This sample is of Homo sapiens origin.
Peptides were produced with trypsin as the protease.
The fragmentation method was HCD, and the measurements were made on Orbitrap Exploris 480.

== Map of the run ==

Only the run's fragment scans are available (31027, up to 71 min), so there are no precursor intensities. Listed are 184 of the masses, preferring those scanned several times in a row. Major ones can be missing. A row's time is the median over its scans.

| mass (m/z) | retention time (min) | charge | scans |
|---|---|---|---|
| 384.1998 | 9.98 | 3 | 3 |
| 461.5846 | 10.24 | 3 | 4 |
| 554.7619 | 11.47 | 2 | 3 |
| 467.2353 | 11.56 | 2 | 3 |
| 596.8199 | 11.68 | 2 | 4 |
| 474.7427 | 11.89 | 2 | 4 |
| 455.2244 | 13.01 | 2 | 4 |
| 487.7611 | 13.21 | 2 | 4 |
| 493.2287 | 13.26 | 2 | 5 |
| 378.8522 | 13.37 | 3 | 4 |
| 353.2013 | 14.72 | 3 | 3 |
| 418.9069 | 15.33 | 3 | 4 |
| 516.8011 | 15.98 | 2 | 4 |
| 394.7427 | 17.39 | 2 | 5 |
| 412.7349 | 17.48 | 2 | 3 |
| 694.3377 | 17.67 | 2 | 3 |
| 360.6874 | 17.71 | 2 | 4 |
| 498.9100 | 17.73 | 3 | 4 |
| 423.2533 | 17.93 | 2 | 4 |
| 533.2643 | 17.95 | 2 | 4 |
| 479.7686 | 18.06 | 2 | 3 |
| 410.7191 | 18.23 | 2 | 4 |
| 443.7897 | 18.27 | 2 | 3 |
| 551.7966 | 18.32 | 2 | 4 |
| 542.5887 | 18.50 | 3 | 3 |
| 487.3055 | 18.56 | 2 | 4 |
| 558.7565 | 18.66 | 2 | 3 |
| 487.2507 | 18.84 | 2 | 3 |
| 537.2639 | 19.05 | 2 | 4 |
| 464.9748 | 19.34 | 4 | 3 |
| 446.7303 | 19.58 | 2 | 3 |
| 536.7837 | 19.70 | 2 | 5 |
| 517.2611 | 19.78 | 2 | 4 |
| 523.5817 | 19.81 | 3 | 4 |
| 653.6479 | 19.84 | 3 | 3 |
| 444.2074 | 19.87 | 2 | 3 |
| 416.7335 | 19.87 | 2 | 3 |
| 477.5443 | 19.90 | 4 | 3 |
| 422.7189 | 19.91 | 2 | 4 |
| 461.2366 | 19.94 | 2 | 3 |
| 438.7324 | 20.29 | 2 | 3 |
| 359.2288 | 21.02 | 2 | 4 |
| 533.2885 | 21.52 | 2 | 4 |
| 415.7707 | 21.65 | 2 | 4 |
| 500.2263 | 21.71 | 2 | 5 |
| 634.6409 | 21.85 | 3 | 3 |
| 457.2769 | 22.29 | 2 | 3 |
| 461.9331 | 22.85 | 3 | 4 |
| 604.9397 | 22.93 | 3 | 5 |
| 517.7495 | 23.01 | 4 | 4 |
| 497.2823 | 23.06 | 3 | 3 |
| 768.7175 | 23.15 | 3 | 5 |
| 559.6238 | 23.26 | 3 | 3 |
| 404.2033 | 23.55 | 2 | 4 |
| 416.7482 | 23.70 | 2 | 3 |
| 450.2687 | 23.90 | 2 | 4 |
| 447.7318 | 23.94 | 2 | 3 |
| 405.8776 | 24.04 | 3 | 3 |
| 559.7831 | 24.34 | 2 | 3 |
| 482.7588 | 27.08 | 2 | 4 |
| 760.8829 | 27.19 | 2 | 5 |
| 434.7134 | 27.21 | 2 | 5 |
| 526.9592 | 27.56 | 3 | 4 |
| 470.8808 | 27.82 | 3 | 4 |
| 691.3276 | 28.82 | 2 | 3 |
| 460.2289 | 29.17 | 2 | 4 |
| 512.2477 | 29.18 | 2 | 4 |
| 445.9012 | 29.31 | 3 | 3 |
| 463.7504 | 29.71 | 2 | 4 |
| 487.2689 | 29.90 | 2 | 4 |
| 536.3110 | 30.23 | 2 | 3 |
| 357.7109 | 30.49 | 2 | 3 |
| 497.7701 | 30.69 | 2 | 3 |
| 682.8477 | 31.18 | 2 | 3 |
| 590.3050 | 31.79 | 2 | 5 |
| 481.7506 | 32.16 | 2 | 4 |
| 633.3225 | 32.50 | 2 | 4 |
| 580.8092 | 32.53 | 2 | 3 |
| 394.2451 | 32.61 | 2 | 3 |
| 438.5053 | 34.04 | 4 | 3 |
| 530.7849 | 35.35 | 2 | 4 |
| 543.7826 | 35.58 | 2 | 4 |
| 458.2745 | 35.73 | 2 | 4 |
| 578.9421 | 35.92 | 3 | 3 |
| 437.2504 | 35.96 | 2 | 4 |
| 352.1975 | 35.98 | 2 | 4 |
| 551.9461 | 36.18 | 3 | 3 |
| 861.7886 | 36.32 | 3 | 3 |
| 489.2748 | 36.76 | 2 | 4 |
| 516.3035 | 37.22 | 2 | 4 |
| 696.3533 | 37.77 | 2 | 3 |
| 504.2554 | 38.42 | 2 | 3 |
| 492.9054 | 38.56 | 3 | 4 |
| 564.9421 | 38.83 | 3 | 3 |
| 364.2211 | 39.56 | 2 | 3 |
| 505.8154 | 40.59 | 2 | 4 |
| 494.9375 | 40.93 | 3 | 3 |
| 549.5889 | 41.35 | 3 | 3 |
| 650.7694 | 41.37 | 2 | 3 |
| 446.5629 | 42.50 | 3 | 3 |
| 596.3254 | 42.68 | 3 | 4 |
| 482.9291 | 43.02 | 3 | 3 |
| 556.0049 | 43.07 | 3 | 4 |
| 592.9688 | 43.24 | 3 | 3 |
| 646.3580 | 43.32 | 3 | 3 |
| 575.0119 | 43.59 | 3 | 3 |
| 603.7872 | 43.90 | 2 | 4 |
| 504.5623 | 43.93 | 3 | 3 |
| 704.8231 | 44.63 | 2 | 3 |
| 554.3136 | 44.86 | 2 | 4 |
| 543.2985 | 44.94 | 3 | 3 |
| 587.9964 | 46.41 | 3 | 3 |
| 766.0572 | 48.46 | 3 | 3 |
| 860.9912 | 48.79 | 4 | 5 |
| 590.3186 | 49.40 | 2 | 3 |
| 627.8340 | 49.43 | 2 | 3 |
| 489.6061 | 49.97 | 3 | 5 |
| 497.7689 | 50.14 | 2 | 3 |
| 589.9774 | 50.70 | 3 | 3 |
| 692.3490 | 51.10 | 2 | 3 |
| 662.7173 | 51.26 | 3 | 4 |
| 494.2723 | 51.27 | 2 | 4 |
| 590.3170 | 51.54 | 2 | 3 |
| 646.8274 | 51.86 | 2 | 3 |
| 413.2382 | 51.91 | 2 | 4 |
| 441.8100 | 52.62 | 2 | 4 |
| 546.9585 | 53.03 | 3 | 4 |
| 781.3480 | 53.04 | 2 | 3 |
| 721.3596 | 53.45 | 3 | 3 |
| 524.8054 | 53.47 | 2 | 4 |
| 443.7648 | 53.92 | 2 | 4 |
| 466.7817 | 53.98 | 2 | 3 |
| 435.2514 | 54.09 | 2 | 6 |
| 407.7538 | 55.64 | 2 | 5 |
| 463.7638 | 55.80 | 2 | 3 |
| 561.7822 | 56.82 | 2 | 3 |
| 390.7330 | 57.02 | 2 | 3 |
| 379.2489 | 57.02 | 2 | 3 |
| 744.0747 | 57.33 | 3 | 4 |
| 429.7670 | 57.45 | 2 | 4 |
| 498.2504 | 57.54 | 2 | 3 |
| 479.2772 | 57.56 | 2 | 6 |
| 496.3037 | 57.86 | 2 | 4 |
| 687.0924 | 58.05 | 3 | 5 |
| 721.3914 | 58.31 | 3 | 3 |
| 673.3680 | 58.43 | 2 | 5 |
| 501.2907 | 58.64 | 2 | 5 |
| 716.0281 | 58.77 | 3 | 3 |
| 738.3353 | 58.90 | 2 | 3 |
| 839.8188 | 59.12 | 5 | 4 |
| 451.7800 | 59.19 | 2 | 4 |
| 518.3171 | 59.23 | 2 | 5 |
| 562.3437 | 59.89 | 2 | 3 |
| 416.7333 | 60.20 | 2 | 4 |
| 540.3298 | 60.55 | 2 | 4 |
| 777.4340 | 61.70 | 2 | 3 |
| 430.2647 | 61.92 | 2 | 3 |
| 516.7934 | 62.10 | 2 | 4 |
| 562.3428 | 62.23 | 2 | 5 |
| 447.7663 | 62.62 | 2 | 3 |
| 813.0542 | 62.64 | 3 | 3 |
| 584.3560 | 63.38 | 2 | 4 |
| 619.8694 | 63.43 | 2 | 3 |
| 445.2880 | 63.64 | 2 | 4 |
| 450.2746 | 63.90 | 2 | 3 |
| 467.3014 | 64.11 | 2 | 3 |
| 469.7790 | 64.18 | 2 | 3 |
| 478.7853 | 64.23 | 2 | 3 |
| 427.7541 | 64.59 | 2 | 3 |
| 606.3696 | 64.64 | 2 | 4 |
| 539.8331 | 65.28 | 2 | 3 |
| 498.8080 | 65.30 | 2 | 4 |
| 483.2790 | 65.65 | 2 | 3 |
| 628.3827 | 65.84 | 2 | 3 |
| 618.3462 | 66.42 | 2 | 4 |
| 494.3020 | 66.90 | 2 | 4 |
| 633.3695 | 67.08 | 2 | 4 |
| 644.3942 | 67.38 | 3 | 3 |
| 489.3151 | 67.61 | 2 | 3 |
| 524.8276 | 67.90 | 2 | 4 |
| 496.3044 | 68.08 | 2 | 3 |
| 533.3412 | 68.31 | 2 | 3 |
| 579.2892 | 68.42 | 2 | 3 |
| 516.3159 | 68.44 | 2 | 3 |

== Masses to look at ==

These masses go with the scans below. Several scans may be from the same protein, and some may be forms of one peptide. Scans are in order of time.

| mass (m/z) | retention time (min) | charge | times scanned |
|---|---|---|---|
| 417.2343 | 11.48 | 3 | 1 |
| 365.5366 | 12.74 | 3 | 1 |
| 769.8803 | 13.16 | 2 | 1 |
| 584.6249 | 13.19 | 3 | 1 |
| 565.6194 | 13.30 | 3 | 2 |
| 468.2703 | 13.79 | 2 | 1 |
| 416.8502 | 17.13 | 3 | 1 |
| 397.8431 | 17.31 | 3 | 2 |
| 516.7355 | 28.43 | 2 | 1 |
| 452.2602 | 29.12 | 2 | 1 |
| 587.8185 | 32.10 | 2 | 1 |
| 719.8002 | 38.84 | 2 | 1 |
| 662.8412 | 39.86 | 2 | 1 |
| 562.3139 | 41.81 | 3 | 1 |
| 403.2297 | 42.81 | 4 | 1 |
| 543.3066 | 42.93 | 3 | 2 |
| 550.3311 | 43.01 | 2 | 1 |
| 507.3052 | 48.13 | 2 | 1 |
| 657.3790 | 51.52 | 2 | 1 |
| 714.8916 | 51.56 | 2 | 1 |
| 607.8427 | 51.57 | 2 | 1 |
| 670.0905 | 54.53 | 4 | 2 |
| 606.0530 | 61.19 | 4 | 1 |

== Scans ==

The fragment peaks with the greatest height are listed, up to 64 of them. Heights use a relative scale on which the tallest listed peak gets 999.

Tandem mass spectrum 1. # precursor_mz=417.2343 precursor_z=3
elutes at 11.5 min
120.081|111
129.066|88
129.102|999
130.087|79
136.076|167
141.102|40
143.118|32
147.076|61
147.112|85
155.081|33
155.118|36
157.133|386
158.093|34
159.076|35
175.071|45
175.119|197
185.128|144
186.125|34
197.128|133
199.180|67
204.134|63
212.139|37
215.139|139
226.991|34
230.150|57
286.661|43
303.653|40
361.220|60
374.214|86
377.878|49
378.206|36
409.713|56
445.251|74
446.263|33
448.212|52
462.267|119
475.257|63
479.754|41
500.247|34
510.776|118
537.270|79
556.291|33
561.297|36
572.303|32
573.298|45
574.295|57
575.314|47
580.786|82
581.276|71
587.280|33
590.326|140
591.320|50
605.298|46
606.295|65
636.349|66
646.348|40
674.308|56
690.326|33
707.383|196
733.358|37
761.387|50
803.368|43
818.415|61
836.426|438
First choice: TKAIEAFREGK
Assignment confidence: confident
Not ruled out: n/a
Protein: Probable ATP-dependent RNA helicase DDX41 (DDX41, Q9UJV9)
Fragment ions: 120.081: immonium F | 129.102: y1-H2O | 130.087: y1-NH3 | 147.112: y1 | 186.125: y2-H2O | 204.134: y2 | 212.139: b2-H2O | 230.150: b2 | 409.713: y7-H2O²⁺ | 475.257: y8²⁺ | 510.776: y9²⁺ | 636.349: y5 | 707.383: y6 | 818.415: y7-H2O | 836.426: y7
Likely co-fragmented peptide: SSDRLDEAAQR (3+), giving 175.071: b2 | 175.119: y1 | 374.214: y3 | 445.251: y4 | 574.295: y5 | 674.308: b6

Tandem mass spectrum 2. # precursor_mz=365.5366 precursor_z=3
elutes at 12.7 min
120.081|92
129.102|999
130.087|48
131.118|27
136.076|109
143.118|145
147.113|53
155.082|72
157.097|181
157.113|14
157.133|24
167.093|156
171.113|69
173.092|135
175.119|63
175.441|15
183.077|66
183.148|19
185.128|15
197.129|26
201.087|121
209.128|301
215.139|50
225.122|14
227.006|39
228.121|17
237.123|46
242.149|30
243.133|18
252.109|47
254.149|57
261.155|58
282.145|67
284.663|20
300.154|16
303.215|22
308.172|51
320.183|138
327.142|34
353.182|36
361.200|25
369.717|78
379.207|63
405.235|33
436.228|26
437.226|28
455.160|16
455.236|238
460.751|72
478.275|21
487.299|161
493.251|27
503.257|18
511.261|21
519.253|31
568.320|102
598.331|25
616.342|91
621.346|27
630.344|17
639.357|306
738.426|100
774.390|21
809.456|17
First choice: GVEAVAIH[Carbamidomethyl]GGK
Assignment confidence: leaning
Not ruled out: n/a
Protein: Probable ATP-dependent RNA helicase DDX41 (DDX41, Q9UJV9), if the peptide is right
Fragment ions: 129.102: a2 | 130.087: y1-NH3 | 143.118: int. AV-CO | 147.113: y1 | 157.097: b2 | 157.133: int. AI-CO | 171.113: int. AV | 173.092: int. EA-CO | 183.077: int. EA-H2O | 185.128: int. AI | 201.087: int. EA | 228.121: y4²⁺ | 242.149: int. AVA | 252.109: int. H[Carbamidomethyl]G | 261.155: y3 | 282.145: int. VEA-H2O | 284.663: y5²⁺ | 300.154: int. VEA | 308.172: int. IH[Carbamidomethyl] | 320.183: y6²⁺ | 361.200: y7-NH3²⁺ | 369.717: y7²⁺ | 379.207: int. AIH[Carbamidomethyl] | 405.235: y8²⁺ | 436.228: int. AIH[Carbamidomethyl]G | 437.226: y4-H2O | 455.236: y4 | 460.751: y9-H2O²⁺ | 478.275: int. VAIH[Carbamidomethyl] | 568.320: y5 | 639.357: y6 | 738.426: y7 | 809.456: y8

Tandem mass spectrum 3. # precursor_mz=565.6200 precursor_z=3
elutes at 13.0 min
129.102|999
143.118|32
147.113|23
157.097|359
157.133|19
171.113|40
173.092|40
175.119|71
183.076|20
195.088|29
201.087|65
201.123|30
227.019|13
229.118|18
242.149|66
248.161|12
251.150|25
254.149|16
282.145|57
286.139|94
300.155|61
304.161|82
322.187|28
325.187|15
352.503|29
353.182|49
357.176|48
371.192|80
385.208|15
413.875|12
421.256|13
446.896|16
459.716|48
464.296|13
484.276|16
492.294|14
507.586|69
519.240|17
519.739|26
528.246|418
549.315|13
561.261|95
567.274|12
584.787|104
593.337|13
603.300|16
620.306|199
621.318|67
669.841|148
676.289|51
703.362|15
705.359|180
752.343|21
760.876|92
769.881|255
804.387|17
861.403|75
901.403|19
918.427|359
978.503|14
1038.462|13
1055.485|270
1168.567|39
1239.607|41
First choice: GVEAVAIHGGKDQEER
Assignment confidence: confident
Not ruled out: n/a
Protein: Probable ATP-dependent RNA helicase DDX41 (DDX41, Q9UJV9)
Fragment ions: 129.102: a2 | 143.118: int. AV-CO | 157.097: b2 | 171.113: int. AV | 173.092: int. EA-CO | 175.119: y1 | 183.076: int. EA-H2O | 195.088: int. HG | 201.087: int. EA | 201.123: int. VE-CO | 229.118: int. VE | 242.149: int. AVA | 251.150: int. IH | 282.145: int. VEA-H2O | 286.139: b3 | 300.155: int. VEA | 304.161: y2 | 322.187: int. AIH | 357.176: b4 | 371.192: int. EAVA | 421.256: int. VAIH | 459.716: y8²⁺ | 519.240: y9-H2O²⁺ | 528.246: y9²⁺ | 561.261: y4 | 584.787: y10²⁺ | 620.306: y11²⁺ | 669.841: y12²⁺ | 676.289: y5 | 705.359: y13²⁺ | 760.876: b15²⁺ | 769.881: y14²⁺ | 804.387: y6 | 861.403: y7 | 901.403: y8-NH3 | 918.427: y8 | 1038.462: y9-NH3 | 1055.485: y9 | 1168.567: y10 | 1239.607: y11

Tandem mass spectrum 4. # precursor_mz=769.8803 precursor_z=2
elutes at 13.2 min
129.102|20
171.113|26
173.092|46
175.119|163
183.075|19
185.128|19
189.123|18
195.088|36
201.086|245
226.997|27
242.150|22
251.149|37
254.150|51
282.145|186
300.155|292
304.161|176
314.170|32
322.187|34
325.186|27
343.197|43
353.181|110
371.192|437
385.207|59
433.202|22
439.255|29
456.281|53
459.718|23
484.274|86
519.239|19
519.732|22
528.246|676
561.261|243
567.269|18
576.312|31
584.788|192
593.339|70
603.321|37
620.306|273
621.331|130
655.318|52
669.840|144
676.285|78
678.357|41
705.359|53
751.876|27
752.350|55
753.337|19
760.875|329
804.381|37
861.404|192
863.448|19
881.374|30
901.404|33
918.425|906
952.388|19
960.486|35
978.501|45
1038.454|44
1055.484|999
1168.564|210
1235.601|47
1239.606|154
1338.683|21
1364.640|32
Compared with scan 3, this peptide measures about 156.09 Da lighter. Shared peaks include that scan's y9, y9²⁺, y10, y10²⁺, y11, y11²⁺, y12²⁺ and y13²⁺. Shifted by that mass: that scan's b4 to 201.086 (b2 here).
First choice: EAVAIHGGKDQEER
Assignment confidence: confident
Not ruled out: n/a
Protein: Probable ATP-dependent RNA helicase DDX41 (DDX41, Q9UJV9)
Fragment ions: 171.113: int. AV | 173.092: a2 | 175.119: y1 | 183.075: b2-H2O | 185.128: int. AI | 195.088: int. HG | 201.086: b2 | 242.150: int. AVA | 251.149: int. IH | 282.145: b3-H2O | 300.155: b3 | 304.161: y2 | 322.187: int. AIH | 343.197: a4 | 353.181: b4-H2O | 371.192: b4 | 433.202: y3 | 456.281: a5 | 459.718: y8²⁺ | 484.274: b5 | 519.239: y9-H2O²⁺ | 519.732: y9-NH3²⁺ | 528.246: y9²⁺ | 561.261: y4 | 584.788: y10²⁺ | 593.339: a6 | 603.321: b6-H2O | 620.306: y11²⁺ | 621.331: b6 | 669.840: y12²⁺ | 676.285: y5 | 678.357: b7 | 705.359: y13²⁺ | 760.875: prec-H2O²⁺ | 804.381: y6 | 861.404: y7 | 901.404: y8-NH3 | 918.425: y8 | 960.486: b10-H2O | 978.501: b10 | 1038.454: y9-NH3 | 1055.484: y9 | 1168.564: y10 | 1235.601: b12 | 1239.606: y11 | 1338.683: y12 | 1364.640: b13

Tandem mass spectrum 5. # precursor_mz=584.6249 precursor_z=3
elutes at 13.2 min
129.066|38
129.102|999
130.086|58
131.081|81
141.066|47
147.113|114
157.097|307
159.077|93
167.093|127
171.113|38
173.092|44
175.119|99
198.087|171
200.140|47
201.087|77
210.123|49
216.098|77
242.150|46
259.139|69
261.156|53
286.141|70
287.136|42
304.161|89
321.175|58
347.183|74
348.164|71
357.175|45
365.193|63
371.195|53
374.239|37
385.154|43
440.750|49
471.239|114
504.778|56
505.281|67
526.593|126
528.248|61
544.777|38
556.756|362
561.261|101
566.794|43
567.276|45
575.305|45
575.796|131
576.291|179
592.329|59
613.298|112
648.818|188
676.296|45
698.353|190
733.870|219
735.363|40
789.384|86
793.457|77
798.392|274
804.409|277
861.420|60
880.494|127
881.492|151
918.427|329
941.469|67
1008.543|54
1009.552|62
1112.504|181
Relative to scan 3, this peptide measures about 57.01 Da heavier. Shared peaks include that scan's b2, b3, b4, y1, y2, y4, y5 and y8. Shifted by that mass, divided by the ion's charge: that scan's b15²⁺ to 789.384, y9 to 1112.504, y9²⁺ to 556.756, y10²⁺ to 613.298, y11²⁺ to 648.818.
First choice: GVEAVAIH[Carbamidomethyl]GGKDQEER
Assignment confidence: leaning
Not ruled out: GVEAVAIHGGK[Carbamidomethyl]DQEER - doubtful
The site of the modification is ambiguous.
Protein: Probable ATP-dependent RNA helicase DDX41 (DDX41, Q9UJV9), if the peptide is right
Fragment ions for the leading candidate: 129.102: a2 | 157.097: b2 | 171.113: int. AV | 173.092: int. EA-CO | 175.119: y1 | 201.087: int. EA | 242.150: int. AVA | 286.141: b3 | 287.136: y2-NH3 | 304.161: y2 | 357.175: b4 | 365.193: int. IH[Carbamidomethyl]G | 371.195: int. EAVA | 556.756: y9²⁺ | 561.261: y4 | 613.298: y10²⁺ | 648.818: y11²⁺ | 676.296: y5 | 698.353: y12²⁺ | 733.870: y13²⁺ | 789.384: b15²⁺ | 798.392: y14²⁺ | 918.427: y8 | 1112.504: y9

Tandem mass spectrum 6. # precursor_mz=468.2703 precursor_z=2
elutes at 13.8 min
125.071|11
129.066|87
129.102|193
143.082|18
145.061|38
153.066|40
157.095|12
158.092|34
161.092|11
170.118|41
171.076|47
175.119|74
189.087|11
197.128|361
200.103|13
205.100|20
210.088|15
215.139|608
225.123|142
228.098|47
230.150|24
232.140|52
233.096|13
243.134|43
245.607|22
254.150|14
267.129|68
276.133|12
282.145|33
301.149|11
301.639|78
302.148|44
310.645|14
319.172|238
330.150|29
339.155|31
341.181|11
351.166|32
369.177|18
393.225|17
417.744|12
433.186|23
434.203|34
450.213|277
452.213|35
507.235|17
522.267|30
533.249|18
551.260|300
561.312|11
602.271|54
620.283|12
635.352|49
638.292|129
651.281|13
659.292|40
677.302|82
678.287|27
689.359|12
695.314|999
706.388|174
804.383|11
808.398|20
Relative to scan 1, this peptide measures about 314.16 Da lighter. Recurring here: scan 1's b2. Moved by the same mass: that scan's y6 to 393.225 (y3 here), y7 to 522.267 (y4 here).
First choice: TKAIEAFR
Assignment confidence: fairly confident
Not ruled out: n/a
Protein: Probable ATP-dependent RNA helicase DDX41 (DDX41, Q9UJV9)
Fragment ions: 158.092: y1-NH3 | 175.119: y1 | 230.150: b2 | 393.225: y3 | 417.744: y7²⁺ | 522.267: y4 | 635.352: y5 | 689.359: y6-NH3 | 706.388: y6

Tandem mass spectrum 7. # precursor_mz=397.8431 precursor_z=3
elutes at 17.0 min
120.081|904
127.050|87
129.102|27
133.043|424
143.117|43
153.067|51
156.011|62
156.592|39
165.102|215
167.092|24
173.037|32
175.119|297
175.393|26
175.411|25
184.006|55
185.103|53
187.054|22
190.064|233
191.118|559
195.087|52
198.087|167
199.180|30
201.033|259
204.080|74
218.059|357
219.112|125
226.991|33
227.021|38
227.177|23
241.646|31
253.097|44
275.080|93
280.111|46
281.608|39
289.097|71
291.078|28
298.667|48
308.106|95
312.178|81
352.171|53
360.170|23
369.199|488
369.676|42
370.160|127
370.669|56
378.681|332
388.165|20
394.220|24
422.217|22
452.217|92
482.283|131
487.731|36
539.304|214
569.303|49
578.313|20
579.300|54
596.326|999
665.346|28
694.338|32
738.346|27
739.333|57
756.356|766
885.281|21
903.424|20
First choice: GC[Carbamidomethyl]AFC[Carbamidomethyl]GGLGHR
Assignment confidence: confident
Not ruled out: n/a
Protein: Probable ATP-dependent RNA helicase DDX41 (DDX41, Q9UJV9)
Fragment ions: 120.081: immonium F | 133.043: immonium C(cam) | 156.592: y2²⁺ | 167.092: int. GH-CO | 175.119: y1 | 185.103: y3²⁺ | 190.064: a2 | 191.118: int. AF-CO | 195.087: int. GH | 218.059: b2 | 219.112: int. AF | 241.646: y4²⁺ | 275.080: int. C[Carbamidomethyl]GG | 280.111: int. FC[Carbamidomethyl]-CO | 289.097: b3 | 298.667: y6²⁺ | 308.106: int. FC[Carbamidomethyl] | 312.178: y2 | 352.171: y3-NH3 | 369.199: y3 | 378.681: y7²⁺ | 388.165: int. C[Carbamidomethyl]GGL | 452.217: y8²⁺ | 482.283: y4 | 487.731: y9²⁺ | 539.304: y5 | 579.300: y6-NH3 | 596.326: y6 | 739.333: y7-NH3 | 756.356: y7 | 903.424: y8

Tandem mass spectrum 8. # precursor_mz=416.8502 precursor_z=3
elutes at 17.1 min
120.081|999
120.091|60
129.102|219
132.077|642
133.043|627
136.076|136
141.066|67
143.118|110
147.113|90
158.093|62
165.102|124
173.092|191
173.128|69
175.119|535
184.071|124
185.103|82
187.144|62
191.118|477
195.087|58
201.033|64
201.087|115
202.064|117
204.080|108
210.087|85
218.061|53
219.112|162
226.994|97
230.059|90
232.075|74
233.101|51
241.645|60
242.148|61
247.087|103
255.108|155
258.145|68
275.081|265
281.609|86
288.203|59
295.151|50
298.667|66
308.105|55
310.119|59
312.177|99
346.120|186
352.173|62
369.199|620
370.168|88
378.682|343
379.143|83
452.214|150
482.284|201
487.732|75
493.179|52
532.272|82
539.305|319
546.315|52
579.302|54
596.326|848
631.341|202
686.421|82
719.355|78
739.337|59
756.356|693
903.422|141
Against scan 7, this peptide measures about 57.02 Da heavier. Shared peaks include scan 7's y5, y6, y6²⁺, y7, y7²⁺, y8, y8²⁺ and y9²⁺. Shifted by that mass: scan 7's b2 to 275.081, b3 to 346.120.
First choice: [Carbamidomethyl]-GC[Carbamidomethyl]AFC[Carbamidomethyl]GGLGHR
Assignment confidence: fairly confident
Not ruled out: n/a
Protein: Probable ATP-dependent RNA helicase DDX41 (DDX41, Q9UJV9)
Fragment ions: 120.081: immonium F | 133.043: immonium C(cam) | 158.093: y1-NH3 | 175.119: y1 | 185.103: y3²⁺ | 191.118: int. AF-CO | 195.087: int. GH | 204.080: int. C[Carbamidomethyl]A-CO | 218.061: int. C[Carbamidomethyl]G | 219.112: int. AF | 232.075: int. C[Carbamidomethyl]A | 241.645: y4²⁺ | 247.087: a2 | 275.081: b2 | 295.151: y2-NH3 | 298.667: y6²⁺ | 308.105: int. FC[Carbamidomethyl] | 312.177: y2 | 346.120: b3 | 352.173: y3-NH3 | 369.199: y3 | 370.168: y7-NH3²⁺ | 378.682: y7²⁺ | 379.143: int. C[Carbamidomethyl]AF | 452.214: y8²⁺ | 482.284: y4 | 487.732: y9²⁺ | 539.305: y5 | 579.302: y6-NH3 | 596.326: y6 | 739.337: y7-NH3 | 756.356: y7 | 903.422: y8

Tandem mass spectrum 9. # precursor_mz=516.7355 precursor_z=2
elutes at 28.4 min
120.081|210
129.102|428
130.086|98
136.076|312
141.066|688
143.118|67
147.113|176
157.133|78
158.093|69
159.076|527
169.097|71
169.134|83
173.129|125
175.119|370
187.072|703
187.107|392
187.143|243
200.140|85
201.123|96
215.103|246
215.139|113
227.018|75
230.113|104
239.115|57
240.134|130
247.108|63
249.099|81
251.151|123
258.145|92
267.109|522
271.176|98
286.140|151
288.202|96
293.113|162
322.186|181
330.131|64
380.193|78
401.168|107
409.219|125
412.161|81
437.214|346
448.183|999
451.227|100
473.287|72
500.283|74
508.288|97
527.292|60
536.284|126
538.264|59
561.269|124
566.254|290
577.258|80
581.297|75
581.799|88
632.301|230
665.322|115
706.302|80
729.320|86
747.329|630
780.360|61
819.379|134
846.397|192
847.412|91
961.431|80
First choice: ADVDAIHEY
Assignment confidence: confident
Not ruled out: n/a
Protein: Probable ATP-dependent RNA helicase DDX41 (DDX41, Q9UJV9)
Fragment ions: 136.076: immonium Y | 159.076: a2 | 187.072: b2 | 258.145: a3 | 286.140: b3 | 293.113: y2-H2O | 322.186: int. AIH | 330.131: int. DVD | 380.193: int. IHE | 401.168: b4 | 437.214: int. DAIH | 448.183: y3 | 451.227: int. AIHE | 561.269: y4 | 632.301: y5 | 729.320: y6-H2O | 747.329: y6 | 846.397: y7 | 961.431: y8

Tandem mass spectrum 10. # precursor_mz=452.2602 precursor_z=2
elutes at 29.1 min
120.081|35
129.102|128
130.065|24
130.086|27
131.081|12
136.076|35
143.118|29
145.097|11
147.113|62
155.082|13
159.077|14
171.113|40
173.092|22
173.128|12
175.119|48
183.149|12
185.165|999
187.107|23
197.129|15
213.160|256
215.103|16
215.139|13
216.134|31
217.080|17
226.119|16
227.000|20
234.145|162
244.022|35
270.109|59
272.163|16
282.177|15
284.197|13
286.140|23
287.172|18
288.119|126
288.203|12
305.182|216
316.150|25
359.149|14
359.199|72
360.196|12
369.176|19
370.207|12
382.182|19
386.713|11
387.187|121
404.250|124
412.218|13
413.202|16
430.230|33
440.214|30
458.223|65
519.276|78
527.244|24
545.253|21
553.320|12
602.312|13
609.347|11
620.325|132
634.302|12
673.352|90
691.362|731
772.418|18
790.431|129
First choice: LVATDVASK
Assignment confidence: confident
Not ruled out: n/a
Protein: Probable ATP-dependent RNA helicase DDX41 (DDX41, Q9UJV9)
Fragment ions: 129.102: y1-H2O | 130.086: y1-NH3 | 131.081: int. AS-CO | 143.118: int. VA-CO | 145.097: int. AT-CO | 147.113: y1 | 155.082: int. AT-H2O | 159.077: int. AS | 171.113: int. VA | 173.092: int. AT | 185.165: a2 | 187.107: int. DV-CO | 213.160: b2 | 215.103: int. DV | 216.134: y2-H2O | 217.080: int. TD | 234.145: y2 | 270.109: int. ATD-H2O | 272.163: int. VAT | 284.197: b3 | 286.140: int. DVA | 287.172: y3-H2O | 288.119: int. ATD | 305.182: y3 | 316.150: int. TDV | 386.713: y8-H2O²⁺ | 387.187: int. VATD | 404.250: y4 | 519.276: y5 | 602.312: y6-H2O | 620.325: y6 | 673.352: y7-H2O | 691.362: y7 | 772.418: y8-H2O | 790.431: y8

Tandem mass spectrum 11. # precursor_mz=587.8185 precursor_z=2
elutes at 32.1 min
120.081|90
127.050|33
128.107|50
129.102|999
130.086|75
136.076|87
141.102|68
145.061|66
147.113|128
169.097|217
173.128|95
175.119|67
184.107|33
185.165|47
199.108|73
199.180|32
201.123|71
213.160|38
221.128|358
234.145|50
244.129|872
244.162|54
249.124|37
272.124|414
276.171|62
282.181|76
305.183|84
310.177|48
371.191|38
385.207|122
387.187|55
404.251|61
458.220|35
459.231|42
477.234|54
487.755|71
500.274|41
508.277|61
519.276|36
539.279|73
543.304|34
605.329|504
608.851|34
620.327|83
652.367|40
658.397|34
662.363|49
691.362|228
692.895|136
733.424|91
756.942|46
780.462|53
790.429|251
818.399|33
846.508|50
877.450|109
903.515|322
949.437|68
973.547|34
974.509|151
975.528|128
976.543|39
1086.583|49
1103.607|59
Relative to scan 10, this peptide measures about 271.12 Da heavier. Shared peaks include scan 10's y1, y2, y3, y4, y5, y6, y7 and y8.
First choice: [Carbamidomethyl]-DVLVATDVASK
Assignment confidence: tentative
Not ruled out: D[Carbamidomethyl]VLVATDVASK - doubtful
The site of the modification is ambiguous.
Protein: Probable ATP-dependent RNA helicase DDX41 (DDX41, Q9UJV9), if the peptide is right
Fragment ions for the leading candidate: 129.102: y1-H2O | 130.086: y1-NH3 | 145.061: a1 | 147.113: y1 | 234.145: y2 | 244.129: a2 | 272.124: b2 | 305.183: y3 | 385.207: b3 | 387.187: int. VATD | 404.251: y4 | 519.276: y5 | 620.327: y6 | 691.362: y7 | 790.429: y8 | 903.515: y9

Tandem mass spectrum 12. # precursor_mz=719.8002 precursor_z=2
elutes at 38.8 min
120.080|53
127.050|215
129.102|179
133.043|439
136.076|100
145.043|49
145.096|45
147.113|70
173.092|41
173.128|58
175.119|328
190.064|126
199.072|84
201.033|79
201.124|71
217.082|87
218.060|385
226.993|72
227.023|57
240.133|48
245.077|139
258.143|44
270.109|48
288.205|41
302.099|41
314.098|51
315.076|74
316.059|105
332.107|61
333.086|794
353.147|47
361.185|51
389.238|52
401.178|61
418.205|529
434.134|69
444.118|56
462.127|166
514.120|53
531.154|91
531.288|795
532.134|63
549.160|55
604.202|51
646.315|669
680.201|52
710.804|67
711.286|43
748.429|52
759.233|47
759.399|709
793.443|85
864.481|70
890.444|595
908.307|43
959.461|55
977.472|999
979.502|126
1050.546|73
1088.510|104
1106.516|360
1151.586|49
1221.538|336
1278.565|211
First choice: C[Carbamidomethyl]GDESMLDIGGER
Assignment confidence: confident
Not ruled out: n/a
Protein: Probable ATP-dependent RNA helicase DDX41 (DDX41, Q9UJV9)
Fragment ions: 133.043: a1 | 175.119: y1 | 190.064: a2 | 199.072: int. ES-H2O | 217.082: int. ES | 218.060: b2 | 245.077: int. DE | 302.099: int. GDE | 314.098: int. DES-H2O | 315.076: b3-H2O | 332.107: int. DES | 333.086: b3 | 361.185: y3 | 401.178: y4-NH3 | 418.205: y4 | 434.134: a4 | 444.118: b4-H2O | 462.127: b4 | 531.154: b5-H2O | 531.288: y5 | 549.160: b5 | 646.315: y6 | 680.201: b6 | 711.286: prec-NH3²⁺ | 759.399: y7 | 890.444: y8 | 908.307: b8 | 959.461: y9-H2O | 977.472: y9 | 1088.510: y10-H2O | 1106.516: y10 | 1221.538: y11 | 1278.565: y12

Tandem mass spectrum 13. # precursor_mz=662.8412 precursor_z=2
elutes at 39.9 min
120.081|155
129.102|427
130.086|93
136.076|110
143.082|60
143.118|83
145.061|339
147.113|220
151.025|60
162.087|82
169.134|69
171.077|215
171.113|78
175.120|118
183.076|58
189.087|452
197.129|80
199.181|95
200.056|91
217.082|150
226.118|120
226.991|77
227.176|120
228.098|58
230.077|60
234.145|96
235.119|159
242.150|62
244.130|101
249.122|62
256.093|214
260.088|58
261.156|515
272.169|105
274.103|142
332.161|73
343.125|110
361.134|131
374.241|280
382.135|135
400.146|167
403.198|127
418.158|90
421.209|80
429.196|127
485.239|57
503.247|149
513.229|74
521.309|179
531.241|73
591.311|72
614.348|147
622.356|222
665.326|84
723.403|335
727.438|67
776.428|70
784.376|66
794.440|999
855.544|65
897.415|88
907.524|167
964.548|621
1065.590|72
First choice: SGN[Deamidated]TGIATTFINK
Assignment confidence: confident
Not ruled out: n/a
Protein: Probable ATP-dependent RNA helicase DDX41 (DDX41, Q9UJV9)
Fragment ions: 120.081: immonium F | 129.102: y1-H2O | 130.086: y1-NH3 | 143.118: int. GI-CO | 145.061: b2 | 147.113: y1 | 171.113: int. GI | 189.087: int. N[Deamidated]T-CO | 217.082: int. N[Deamidated]T | 242.150: int. GIA | 244.130: y2-NH3 | 249.122: int. TF | 256.093: int. GN[Deamidated]T-H2O | 260.088: b3 | 261.156: y2 | 274.103: int. GN[Deamidated]T | 343.125: b4-H2O | 361.134: b4 | 374.241: y3 | 400.146: b5-H2O | 418.158: b5 | 421.209: int. ATTF | 503.247: a6 | 513.229: b6-H2O | 521.309: y4 | 531.241: b6 | 622.356: y5 | 723.403: y6 | 776.428: y7-H2O | 794.440: y7 | 907.524: y8 | 964.548: y9 | 1065.590: y10

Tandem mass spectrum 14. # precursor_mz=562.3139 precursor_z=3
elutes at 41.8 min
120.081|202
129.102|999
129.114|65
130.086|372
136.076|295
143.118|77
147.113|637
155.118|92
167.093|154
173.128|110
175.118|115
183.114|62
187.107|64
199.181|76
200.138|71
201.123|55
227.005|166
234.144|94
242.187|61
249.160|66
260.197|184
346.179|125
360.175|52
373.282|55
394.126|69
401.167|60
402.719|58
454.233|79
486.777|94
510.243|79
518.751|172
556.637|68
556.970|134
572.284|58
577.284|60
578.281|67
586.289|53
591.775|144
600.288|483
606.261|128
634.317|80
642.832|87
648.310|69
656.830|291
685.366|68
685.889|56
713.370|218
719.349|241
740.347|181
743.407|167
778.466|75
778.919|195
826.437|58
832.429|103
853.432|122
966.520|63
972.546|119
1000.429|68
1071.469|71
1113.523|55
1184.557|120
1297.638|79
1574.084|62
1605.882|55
First choice: KADVDAIH[Carbamidomethyl]EYLLLK
Assignment confidence: fairly confident
Not ruled out: n/a
Protein: Probable ATP-dependent RNA helicase DDX41 (DDX41, Q9UJV9)
Fragment ions: 129.102: y1-H2O | 130.086: y1-NH3 | 136.076: immonium Y | 147.113: y1 | 183.114: b2-NH3 | 200.138: b2 | 242.187: y2-H2O | 260.197: y2 | 373.282: y3 | 401.167: int. ADVD | 454.233: b8²⁺ | 486.777: y7²⁺ | 510.243: b9-NH3²⁺ | 518.751: b9²⁺ | 556.637: prec-NH3³⁺ | 556.970: prec-NH3³⁺ M+1 | 591.775: b10-NH3²⁺ | 600.288: b6 | 648.310: b11-NH3²⁺ | 656.830: b11²⁺ | 685.889: y11²⁺ | 713.370: b7 | 743.407: y12²⁺ | 778.466: y6 | 778.919: y13²⁺ | 972.546: y7

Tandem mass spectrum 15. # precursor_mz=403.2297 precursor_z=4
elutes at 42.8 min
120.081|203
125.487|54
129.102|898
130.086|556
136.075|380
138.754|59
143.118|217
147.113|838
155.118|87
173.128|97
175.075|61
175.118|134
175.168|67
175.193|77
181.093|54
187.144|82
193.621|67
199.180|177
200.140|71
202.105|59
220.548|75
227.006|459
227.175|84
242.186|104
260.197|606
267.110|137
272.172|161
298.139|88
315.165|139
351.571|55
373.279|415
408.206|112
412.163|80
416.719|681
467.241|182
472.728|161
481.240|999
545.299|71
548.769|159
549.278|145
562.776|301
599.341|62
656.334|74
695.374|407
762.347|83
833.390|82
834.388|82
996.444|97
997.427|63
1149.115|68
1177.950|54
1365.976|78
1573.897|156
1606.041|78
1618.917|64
Compared with scan 14, the neutral mass is about 75.03 Da lighter. The peaks in common include scan 14's b2, y1, y2 and y3. Shifted by that mass, divided by the ion's charge: scan 14's b8²⁺ to 416.719, b9²⁺ to 481.240.
First choice: KADVD[Dehydrated]AIHEYLLLK
Assignment confidence: leaning
Not ruled out: n/a
Protein: Probable ATP-dependent RNA helicase DDX41 (DDX41, Q9UJV9), if the peptide is right
Fragment ions: 129.102: y1-H2O | 130.086: y1-NH3 | 136.075: immonium Y | 147.113: y1 | 187.144: y3²⁺ | 199.180: int. LL-CO | 200.140: b2 | 227.175: int. LL | 242.186: y2-H2O | 260.197: y2 | 267.110: int. HE | 298.139: b3-NH3 | 315.165: b3 | 373.279: y3 | 408.206: b8-NH3²⁺ | 416.719: b8²⁺ | 472.728: b9-NH3²⁺ | 481.240: b9²⁺ | 562.776: b10²⁺ | 695.374: b7

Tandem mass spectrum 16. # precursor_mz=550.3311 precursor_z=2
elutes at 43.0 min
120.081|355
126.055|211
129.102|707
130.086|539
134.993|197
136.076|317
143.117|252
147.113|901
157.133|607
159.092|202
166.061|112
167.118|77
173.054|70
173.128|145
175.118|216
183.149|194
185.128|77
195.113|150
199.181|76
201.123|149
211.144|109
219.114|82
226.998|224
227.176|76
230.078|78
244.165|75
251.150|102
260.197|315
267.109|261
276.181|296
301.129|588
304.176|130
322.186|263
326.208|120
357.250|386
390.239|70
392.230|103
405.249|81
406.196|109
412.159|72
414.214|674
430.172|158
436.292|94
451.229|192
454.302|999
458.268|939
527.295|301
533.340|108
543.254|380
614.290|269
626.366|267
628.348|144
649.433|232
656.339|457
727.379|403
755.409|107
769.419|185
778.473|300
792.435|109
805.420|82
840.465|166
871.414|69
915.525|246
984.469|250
Against scan 14, this peptide measures about 585.27 Da lighter. Shared peaks include scan 14's y1, y2 and y6.
First choice: AIHEYLLLK
Assignment confidence: confident
Not ruled out: n/a
Protein: Probable ATP-dependent RNA helicase DDX41 (DDX41, Q9UJV9)
Fragment ions: 129.102: y1-H2O | 130.086: y1-NH3 | 136.076: immonium Y | 147.113: y1 | 157.133: a2 | 167.118: b2-H2O | 185.128: b2 | 260.197: y2 | 304.176: b3-H2O | 322.186: b3 | 390.239: int. YLL | 406.196: int. EYL | 412.159: int. HEY-H2O | 430.172: int. HEY | 451.229: b4 | 458.268: y7²⁺ | 543.254: int. IHEY | 614.290: b5 | 649.433: y5 | 727.379: b6 | 778.473: y6 | 840.465: b7 | 915.525: y7

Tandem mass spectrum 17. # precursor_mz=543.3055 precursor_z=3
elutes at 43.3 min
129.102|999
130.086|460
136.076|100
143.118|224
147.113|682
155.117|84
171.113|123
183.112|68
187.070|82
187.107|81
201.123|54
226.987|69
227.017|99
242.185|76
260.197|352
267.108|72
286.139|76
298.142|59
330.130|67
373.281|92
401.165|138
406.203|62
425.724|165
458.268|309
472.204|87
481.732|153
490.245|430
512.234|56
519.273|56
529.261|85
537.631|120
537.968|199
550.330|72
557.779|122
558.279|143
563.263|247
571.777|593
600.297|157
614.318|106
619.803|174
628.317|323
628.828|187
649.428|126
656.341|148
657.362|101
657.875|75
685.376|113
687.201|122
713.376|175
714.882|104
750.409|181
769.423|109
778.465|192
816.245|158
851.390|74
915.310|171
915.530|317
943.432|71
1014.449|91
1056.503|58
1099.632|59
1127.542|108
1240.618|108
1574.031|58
Relative to scan 14, the neutral mass is about 57.03 Da lighter. Shared peaks include scan 14's b6, b7, y1, y2, y3 and y6. Shifted by that mass, divided by the ion's charge: scan 14's b8²⁺ to 425.724, b9²⁺ to 490.245, b11²⁺ to 628.317, y7 to 915.530, y7²⁺ to 458.268.
First choice: KADVDAIHEYLLLK
Assignment confidence: confident
Not ruled out: n/a
Protein: Probable ATP-dependent RNA helicase DDX41 (DDX41, Q9UJV9)
Fragment ions: 129.102: y1-H2O | 130.086: y1-NH3 | 136.076: immonium Y | 147.113: y1 | 183.112: b2-NH3 | 187.070: int. AD | 242.185: y2-H2O | 260.197: y2 | 267.108: int. HE | 286.139: int. ADV | 298.142: b3-NH3 | 330.130: int. DVD | 373.281: y3 | 401.165: int. ADVD | 425.724: b8²⁺ | 458.268: y7²⁺ | 481.732: b9-NH3²⁺ | 490.245: b9²⁺ | 512.234: b5-NH3 | 529.261: b5 | 537.631: prec-NH3³⁺ | 537.968: prec-NH3³⁺ M+1 | 550.330: y9²⁺ | 563.263: b10-NH3²⁺ | 571.777: b10²⁺ | 600.297: b6 | 619.803: b11-NH3²⁺ | 628.317: b11²⁺ | 649.428: y5 | 713.376: b7 | 714.882: y12²⁺ | 750.409: y13²⁺ | 778.465: y6 | 915.530: y7

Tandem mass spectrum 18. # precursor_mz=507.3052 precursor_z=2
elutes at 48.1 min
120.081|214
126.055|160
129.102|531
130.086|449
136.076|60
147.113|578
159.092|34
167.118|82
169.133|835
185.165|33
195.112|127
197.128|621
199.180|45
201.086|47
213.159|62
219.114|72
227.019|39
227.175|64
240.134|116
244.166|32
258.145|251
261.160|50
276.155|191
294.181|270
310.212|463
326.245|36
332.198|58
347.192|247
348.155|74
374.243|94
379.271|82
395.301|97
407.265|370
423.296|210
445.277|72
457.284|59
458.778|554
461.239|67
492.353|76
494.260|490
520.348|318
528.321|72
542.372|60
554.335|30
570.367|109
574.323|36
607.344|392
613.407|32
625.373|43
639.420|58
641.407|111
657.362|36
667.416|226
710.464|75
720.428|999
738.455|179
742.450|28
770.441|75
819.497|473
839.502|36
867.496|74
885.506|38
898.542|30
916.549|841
First choice: PPVLIFAEK
Assignment confidence: confident
Not ruled out: n/a
Protein: Probable ATP-dependent RNA helicase DDX41 (DDX41, Q9UJV9)
Fragment ions: 120.081: immonium F | 129.102: y1-H2O | 130.086: y1-NH3 | 147.113: y1 | 167.118: a2 | 169.133: int. PV-CO | 185.165: int. VL-CO | 195.112: b2 | 197.128: int. PV | 199.180: int. LI-CO | 201.086: int. AE | 213.159: int. VL | 219.114: int. FA | 227.175: int. LI | 258.145: y2-H2O | 261.160: int. IF | 276.155: y2 | 294.181: b3 | 310.212: int. PVL | 326.245: int. VLI | 332.198: int. IFA | 347.192: y3 | 348.155: int. FAE | 374.243: int. LIF | 379.271: a4 | 407.265: b4 | 423.296: int. PVLI | 445.277: int. LIFA | 458.778: y8²⁺ | 461.239: int. IFAE | 492.353: a5 | 494.260: y4 | 520.348: b5 | 570.367: int. PVLIF | 607.344: y5 | 639.420: a6 | 667.416: b6 | 720.428: y6 | 738.455: b7 | 819.497: y7 | 839.502: a8 | 867.496: b8 | 898.542: y8-H2O | 916.549: y8

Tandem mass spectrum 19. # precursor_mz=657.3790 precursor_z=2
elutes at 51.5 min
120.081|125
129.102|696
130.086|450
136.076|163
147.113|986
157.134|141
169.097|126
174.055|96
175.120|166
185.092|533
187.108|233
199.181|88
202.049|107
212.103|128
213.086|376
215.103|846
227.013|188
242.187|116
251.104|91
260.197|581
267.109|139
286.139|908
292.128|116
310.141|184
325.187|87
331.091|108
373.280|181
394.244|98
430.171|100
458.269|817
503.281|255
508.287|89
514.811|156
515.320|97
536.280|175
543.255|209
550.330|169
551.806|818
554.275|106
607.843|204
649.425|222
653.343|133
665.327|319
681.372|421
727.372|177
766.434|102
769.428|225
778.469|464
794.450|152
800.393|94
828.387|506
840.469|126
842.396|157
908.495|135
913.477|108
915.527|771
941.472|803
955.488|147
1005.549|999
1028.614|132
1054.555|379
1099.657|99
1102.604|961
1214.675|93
Relative to scan 16, this peptide measures about 214.10 Da heavier. Shared peaks include scan 16's y1, y2, y5, y6, y7 and y7²⁺. Shifted by that mass: scan 16's b3 to 536.280 (b5 here), b4 to 665.327 (b6 here), b5 to 828.387 (b7 here), b6 to 941.472 (b8 here), b7 to 1054.555 (b9 here).
First choice: VDAIHEYLLLK
Assignment confidence: confident
Not ruled out: n/a
Protein: Probable ATP-dependent RNA helicase DDX41 (DDX41, Q9UJV9)
Fragment ions: 129.102: y1-H2O | 130.086: y1-NH3 | 136.076: immonium Y | 147.113: y1 | 187.108: a2 | 215.103: b2 | 242.187: y2-H2O | 260.197: y2 | 267.109: int. HE | 286.139: b3 | 373.280: y3 | 430.171: int. HEY | 458.269: y7²⁺ | 508.287: a5 | 514.811: y8²⁺ | 536.280: b5 | 543.255: int. IHEY | 550.330: y9²⁺ | 607.843: y10²⁺ | 649.425: y5 | 665.327: b6 | 778.469: y6 | 800.393: a7 | 828.387: b7 | 913.477: a8 | 915.527: y7 | 941.472: b8 | 1028.614: y8 | 1054.555: b9 | 1099.657: y9 | 1214.675: y10

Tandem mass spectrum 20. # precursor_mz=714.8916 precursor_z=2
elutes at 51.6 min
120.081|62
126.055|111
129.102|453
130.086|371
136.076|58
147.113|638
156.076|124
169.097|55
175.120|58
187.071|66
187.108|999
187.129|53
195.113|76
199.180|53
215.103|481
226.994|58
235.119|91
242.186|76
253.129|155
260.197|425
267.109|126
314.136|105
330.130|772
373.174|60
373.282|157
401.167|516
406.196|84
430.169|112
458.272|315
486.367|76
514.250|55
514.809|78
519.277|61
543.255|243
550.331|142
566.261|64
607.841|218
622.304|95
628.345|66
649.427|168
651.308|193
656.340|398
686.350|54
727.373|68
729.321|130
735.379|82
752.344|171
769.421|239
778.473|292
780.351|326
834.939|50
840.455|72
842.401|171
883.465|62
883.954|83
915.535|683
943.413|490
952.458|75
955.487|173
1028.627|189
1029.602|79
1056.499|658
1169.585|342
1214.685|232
Relative to scan 19, this peptide measures about 115.03 Da heavier. The peaks in common include that scan's y6, y7, y7²⁺, y8, y8²⁺, y9²⁺, y10 and y10²⁺. Shifted by that mass: that scan's b2 to 330.130 (b3 here), b3 to 401.167 (b4 here), b5 to 651.308 (b6 here), b6 to 780.351 (b7 here), b7 to 943.413 (b8 here).
First choice: DVDAIHEYLLLK
Assignment confidence: confident
Not ruled out: n/a
Protein: Probable ATP-dependent RNA helicase DDX41 (DDX41, Q9UJV9)
Fragment ions: 129.102: y1-H2O | 130.086: y1-NH3 | 136.076: immonium Y | 147.113: y1 | 187.071: int. DA | 187.108: a2 | 215.103: b2 | 242.186: y2-H2O | 260.197: y2 | 267.109: int. HE | 330.130: b3 | 373.174: a4 | 373.282: y3 | 401.167: b4 | 406.196: int. EYL | 430.169: int. HEY | 458.272: y7²⁺ | 486.367: y4 | 514.250: b5 | 514.809: y8²⁺ | 543.255: int. IHEY | 550.331: y9²⁺ | 607.841: y10²⁺ | 649.427: y5 | 651.308: b6 | 778.473: y6 | 780.351: b7 | 915.535: y7 | 943.413: b8 | 1028.627: y8 | 1056.499: b9 | 1169.585: b10 | 1214.685: y10

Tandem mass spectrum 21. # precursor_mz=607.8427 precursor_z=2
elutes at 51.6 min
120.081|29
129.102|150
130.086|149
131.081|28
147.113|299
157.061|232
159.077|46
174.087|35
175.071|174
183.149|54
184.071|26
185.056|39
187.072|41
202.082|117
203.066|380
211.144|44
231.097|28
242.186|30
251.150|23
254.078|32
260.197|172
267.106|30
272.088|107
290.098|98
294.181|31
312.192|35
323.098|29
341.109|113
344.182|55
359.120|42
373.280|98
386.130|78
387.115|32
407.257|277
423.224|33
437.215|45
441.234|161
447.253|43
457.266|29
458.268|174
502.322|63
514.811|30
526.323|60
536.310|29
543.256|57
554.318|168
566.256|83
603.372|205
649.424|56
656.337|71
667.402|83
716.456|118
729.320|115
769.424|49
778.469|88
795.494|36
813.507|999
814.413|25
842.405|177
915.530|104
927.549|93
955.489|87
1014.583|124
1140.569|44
Relative to scan 19, this peptide measures about 99.07 Da lighter. Shared peaks include scan 19's y1, y2, y3, y5, y6, y7, y7²⁺ and y8²⁺. Moved by the same mass: that scan's b3 to 187.072 (b2 here), b5 to 437.215 (b4 here), b6 to 566.256 (b5 here), b7 to 729.320 (b6 here), b8 to 842.405 (b7 here).
First choice: DAIHEYLLLK
Assignment confidence: confident
Not ruled out: n/a
Protein: Probable ATP-dependent RNA helicase DDX41 (DDX41, Q9UJV9)
Fragment ions: 129.102: y1-H2O | 130.086: y1-NH3 | 147.113: y1 | 159.077: a2 | 187.072: b2 | 242.186: y2-H2O | 260.197: y2 | 373.280: y3 | 437.215: b4 | 458.268: y7²⁺ | 514.811: y8²⁺ | 543.256: int. IHEY | 566.256: b5 | 649.424: y5 | 729.320: b6 | 778.469: y6 | 814.413: a7 | 842.405: b7 | 915.530: y7 | 955.489: b8

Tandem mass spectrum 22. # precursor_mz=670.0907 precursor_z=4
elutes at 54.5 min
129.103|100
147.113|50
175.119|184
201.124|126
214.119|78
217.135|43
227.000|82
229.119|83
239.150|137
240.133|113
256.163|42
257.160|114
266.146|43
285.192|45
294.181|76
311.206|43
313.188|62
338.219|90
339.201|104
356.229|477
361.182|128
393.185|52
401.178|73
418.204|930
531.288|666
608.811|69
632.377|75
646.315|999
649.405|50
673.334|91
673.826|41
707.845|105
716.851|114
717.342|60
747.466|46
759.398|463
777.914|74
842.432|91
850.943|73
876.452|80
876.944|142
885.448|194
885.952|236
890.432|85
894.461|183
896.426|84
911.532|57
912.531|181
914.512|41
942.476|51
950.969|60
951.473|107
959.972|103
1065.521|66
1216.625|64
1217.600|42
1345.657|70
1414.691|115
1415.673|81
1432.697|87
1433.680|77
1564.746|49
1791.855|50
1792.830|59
Relative to scan 12, this peptide measures about 1238.75 Da heavier. Recurring here: that scan's y1, y3, y4, y5, y6, y7 and y8.
First choice: QKVPPVLQVLHC[Carbamidomethyl]GDESMLDIGGER
Assignment confidence: fairly confident
Not ruled out: n/a
Protein: Probable ATP-dependent RNA helicase DDX41 (DDX41, Q9UJV9)
Fragment ions: 175.119: y1 | 201.124: int. LD-CO | 229.119: int. LD | 239.150: b2-H2O | 240.133: b2-NH3 | 257.160: b2 | 266.146: y5²⁺ | 294.181: int. VPP | 338.219: b3-H2O | 339.201: b3-NH3 | 356.229: b3 | 361.182: y3 | 401.178: y4-NH3 | 418.204: y4 | 531.288: y5 | 632.377: b6-NH3 | 646.315: y6 | 649.405: b6 | 759.398: y7 | 777.914: b14-NH3²⁺ | 842.432: b15-NH3²⁺ | 850.943: b15²⁺ | 885.448: b16-H2O²⁺ | 885.952: b16-NH3²⁺ | 890.432: y8 | 894.461: b16²⁺ | 950.969: b17-H2O²⁺ | 951.473: b17-NH3²⁺ | 959.972: b17²⁺ | 1065.521: b19-NH3²⁺

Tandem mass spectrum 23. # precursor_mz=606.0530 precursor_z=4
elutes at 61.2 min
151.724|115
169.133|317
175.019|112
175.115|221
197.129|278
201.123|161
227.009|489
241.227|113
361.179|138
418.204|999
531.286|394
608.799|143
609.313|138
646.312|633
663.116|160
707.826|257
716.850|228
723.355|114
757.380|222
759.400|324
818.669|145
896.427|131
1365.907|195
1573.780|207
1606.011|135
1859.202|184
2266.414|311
Against scan 22, this peptide measures about 256.15 Da lighter. The peaks in common include that scan's y3, y4, y5, y6 and y7.
First choice: VPPVLQVLHC[Carbamidomethyl]GDESMLDIGGER
Assignment confidence: fairly confident
Not ruled out: n/a
Protein: Probable ATP-dependent RNA helicase DDX41 (DDX41, Q9UJV9)
Fragment ions: 169.133: a2 | 197.129: b2 | 361.179: y3 | 418.204: y4 | 531.286: y5 | 646.312: y6 | 757.380: b14-H2O²⁺ | 759.400: y7

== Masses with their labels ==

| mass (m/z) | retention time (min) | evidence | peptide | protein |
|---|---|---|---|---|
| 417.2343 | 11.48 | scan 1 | TKAIEAFREGK | DDX41 |
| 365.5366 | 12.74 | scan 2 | GVEAVAIH[Carbamidomethyl]GGK (uncertain) | DDX41, if the peptide is right |
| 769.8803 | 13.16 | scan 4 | EAVAIHGGKDQEER | DDX41 |
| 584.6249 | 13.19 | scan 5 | GVEAVAIH[Carbamidomethyl]GGKDQEER (uncertain) | DDX41, if the peptide is right |
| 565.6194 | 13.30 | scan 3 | GVEAVAIHGGKDQEER | DDX41 |
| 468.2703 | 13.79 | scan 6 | TKAIEAFR | DDX41 |
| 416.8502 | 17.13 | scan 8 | [Carbamidomethyl]-GC[Carbamidomethyl]AFC[Carbamidomethyl]GGLGHR | DDX41 |
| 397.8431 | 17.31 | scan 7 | GC[Carbamidomethyl]AFC[Carbamidomethyl]GGLGHR | DDX41 |
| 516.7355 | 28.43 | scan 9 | ADVDAIHEY | DDX41 |
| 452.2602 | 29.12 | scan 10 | LVATDVASK | DDX41 |
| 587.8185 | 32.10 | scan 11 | [Carbamidomethyl]-DVLVATDVASK (uncertain) | DDX41, if the peptide is right |
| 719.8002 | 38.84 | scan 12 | C[Carbamidomethyl]GDESMLDIGGER | DDX41 |
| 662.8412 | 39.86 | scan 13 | SGN[Deamidated]TGIATTFINK | DDX41 |
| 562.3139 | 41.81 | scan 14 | KADVDAIH[Carbamidomethyl]EYLLLK | DDX41 |
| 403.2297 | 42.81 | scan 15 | KADVD[Dehydrated]AIHEYLLLK (uncertain) | DDX41, if the peptide is right |
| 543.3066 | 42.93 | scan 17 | KADVDAIHEYLLLK | DDX41 |
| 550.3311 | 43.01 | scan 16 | AIHEYLLLK | DDX41 |
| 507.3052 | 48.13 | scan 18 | PPVLIFAEK | DDX41 |
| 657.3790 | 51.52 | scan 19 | VDAIHEYLLLK | DDX41 |
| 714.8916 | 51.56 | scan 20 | DVDAIHEYLLLK | DDX41 |
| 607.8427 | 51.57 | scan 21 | DAIHEYLLLK | DDX41 |
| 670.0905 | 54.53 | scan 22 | QKVPPVLQVLHC[Carbamidomethyl]GDESMLDIGGER | DDX41 |
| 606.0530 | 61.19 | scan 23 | VPPVLQVLHC[Carbamidomethyl]GDESMLDIGGER | DDX41 |

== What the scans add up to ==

- Scans 1, 3, 4, 6, 7, 8, 9, 10, 12, 13, 14, 16, 17, 18, 19, 20, 21, 22 and 23: 17 peptides of Probable ATP-dependent RNA helicase DDX41 (DDX41, Q9UJV9). These scans cover residues 433-482, 486-494, 526-538 and 557-591 of its 622 residues. Scans 2, 5, 11 and 15 may belong here too.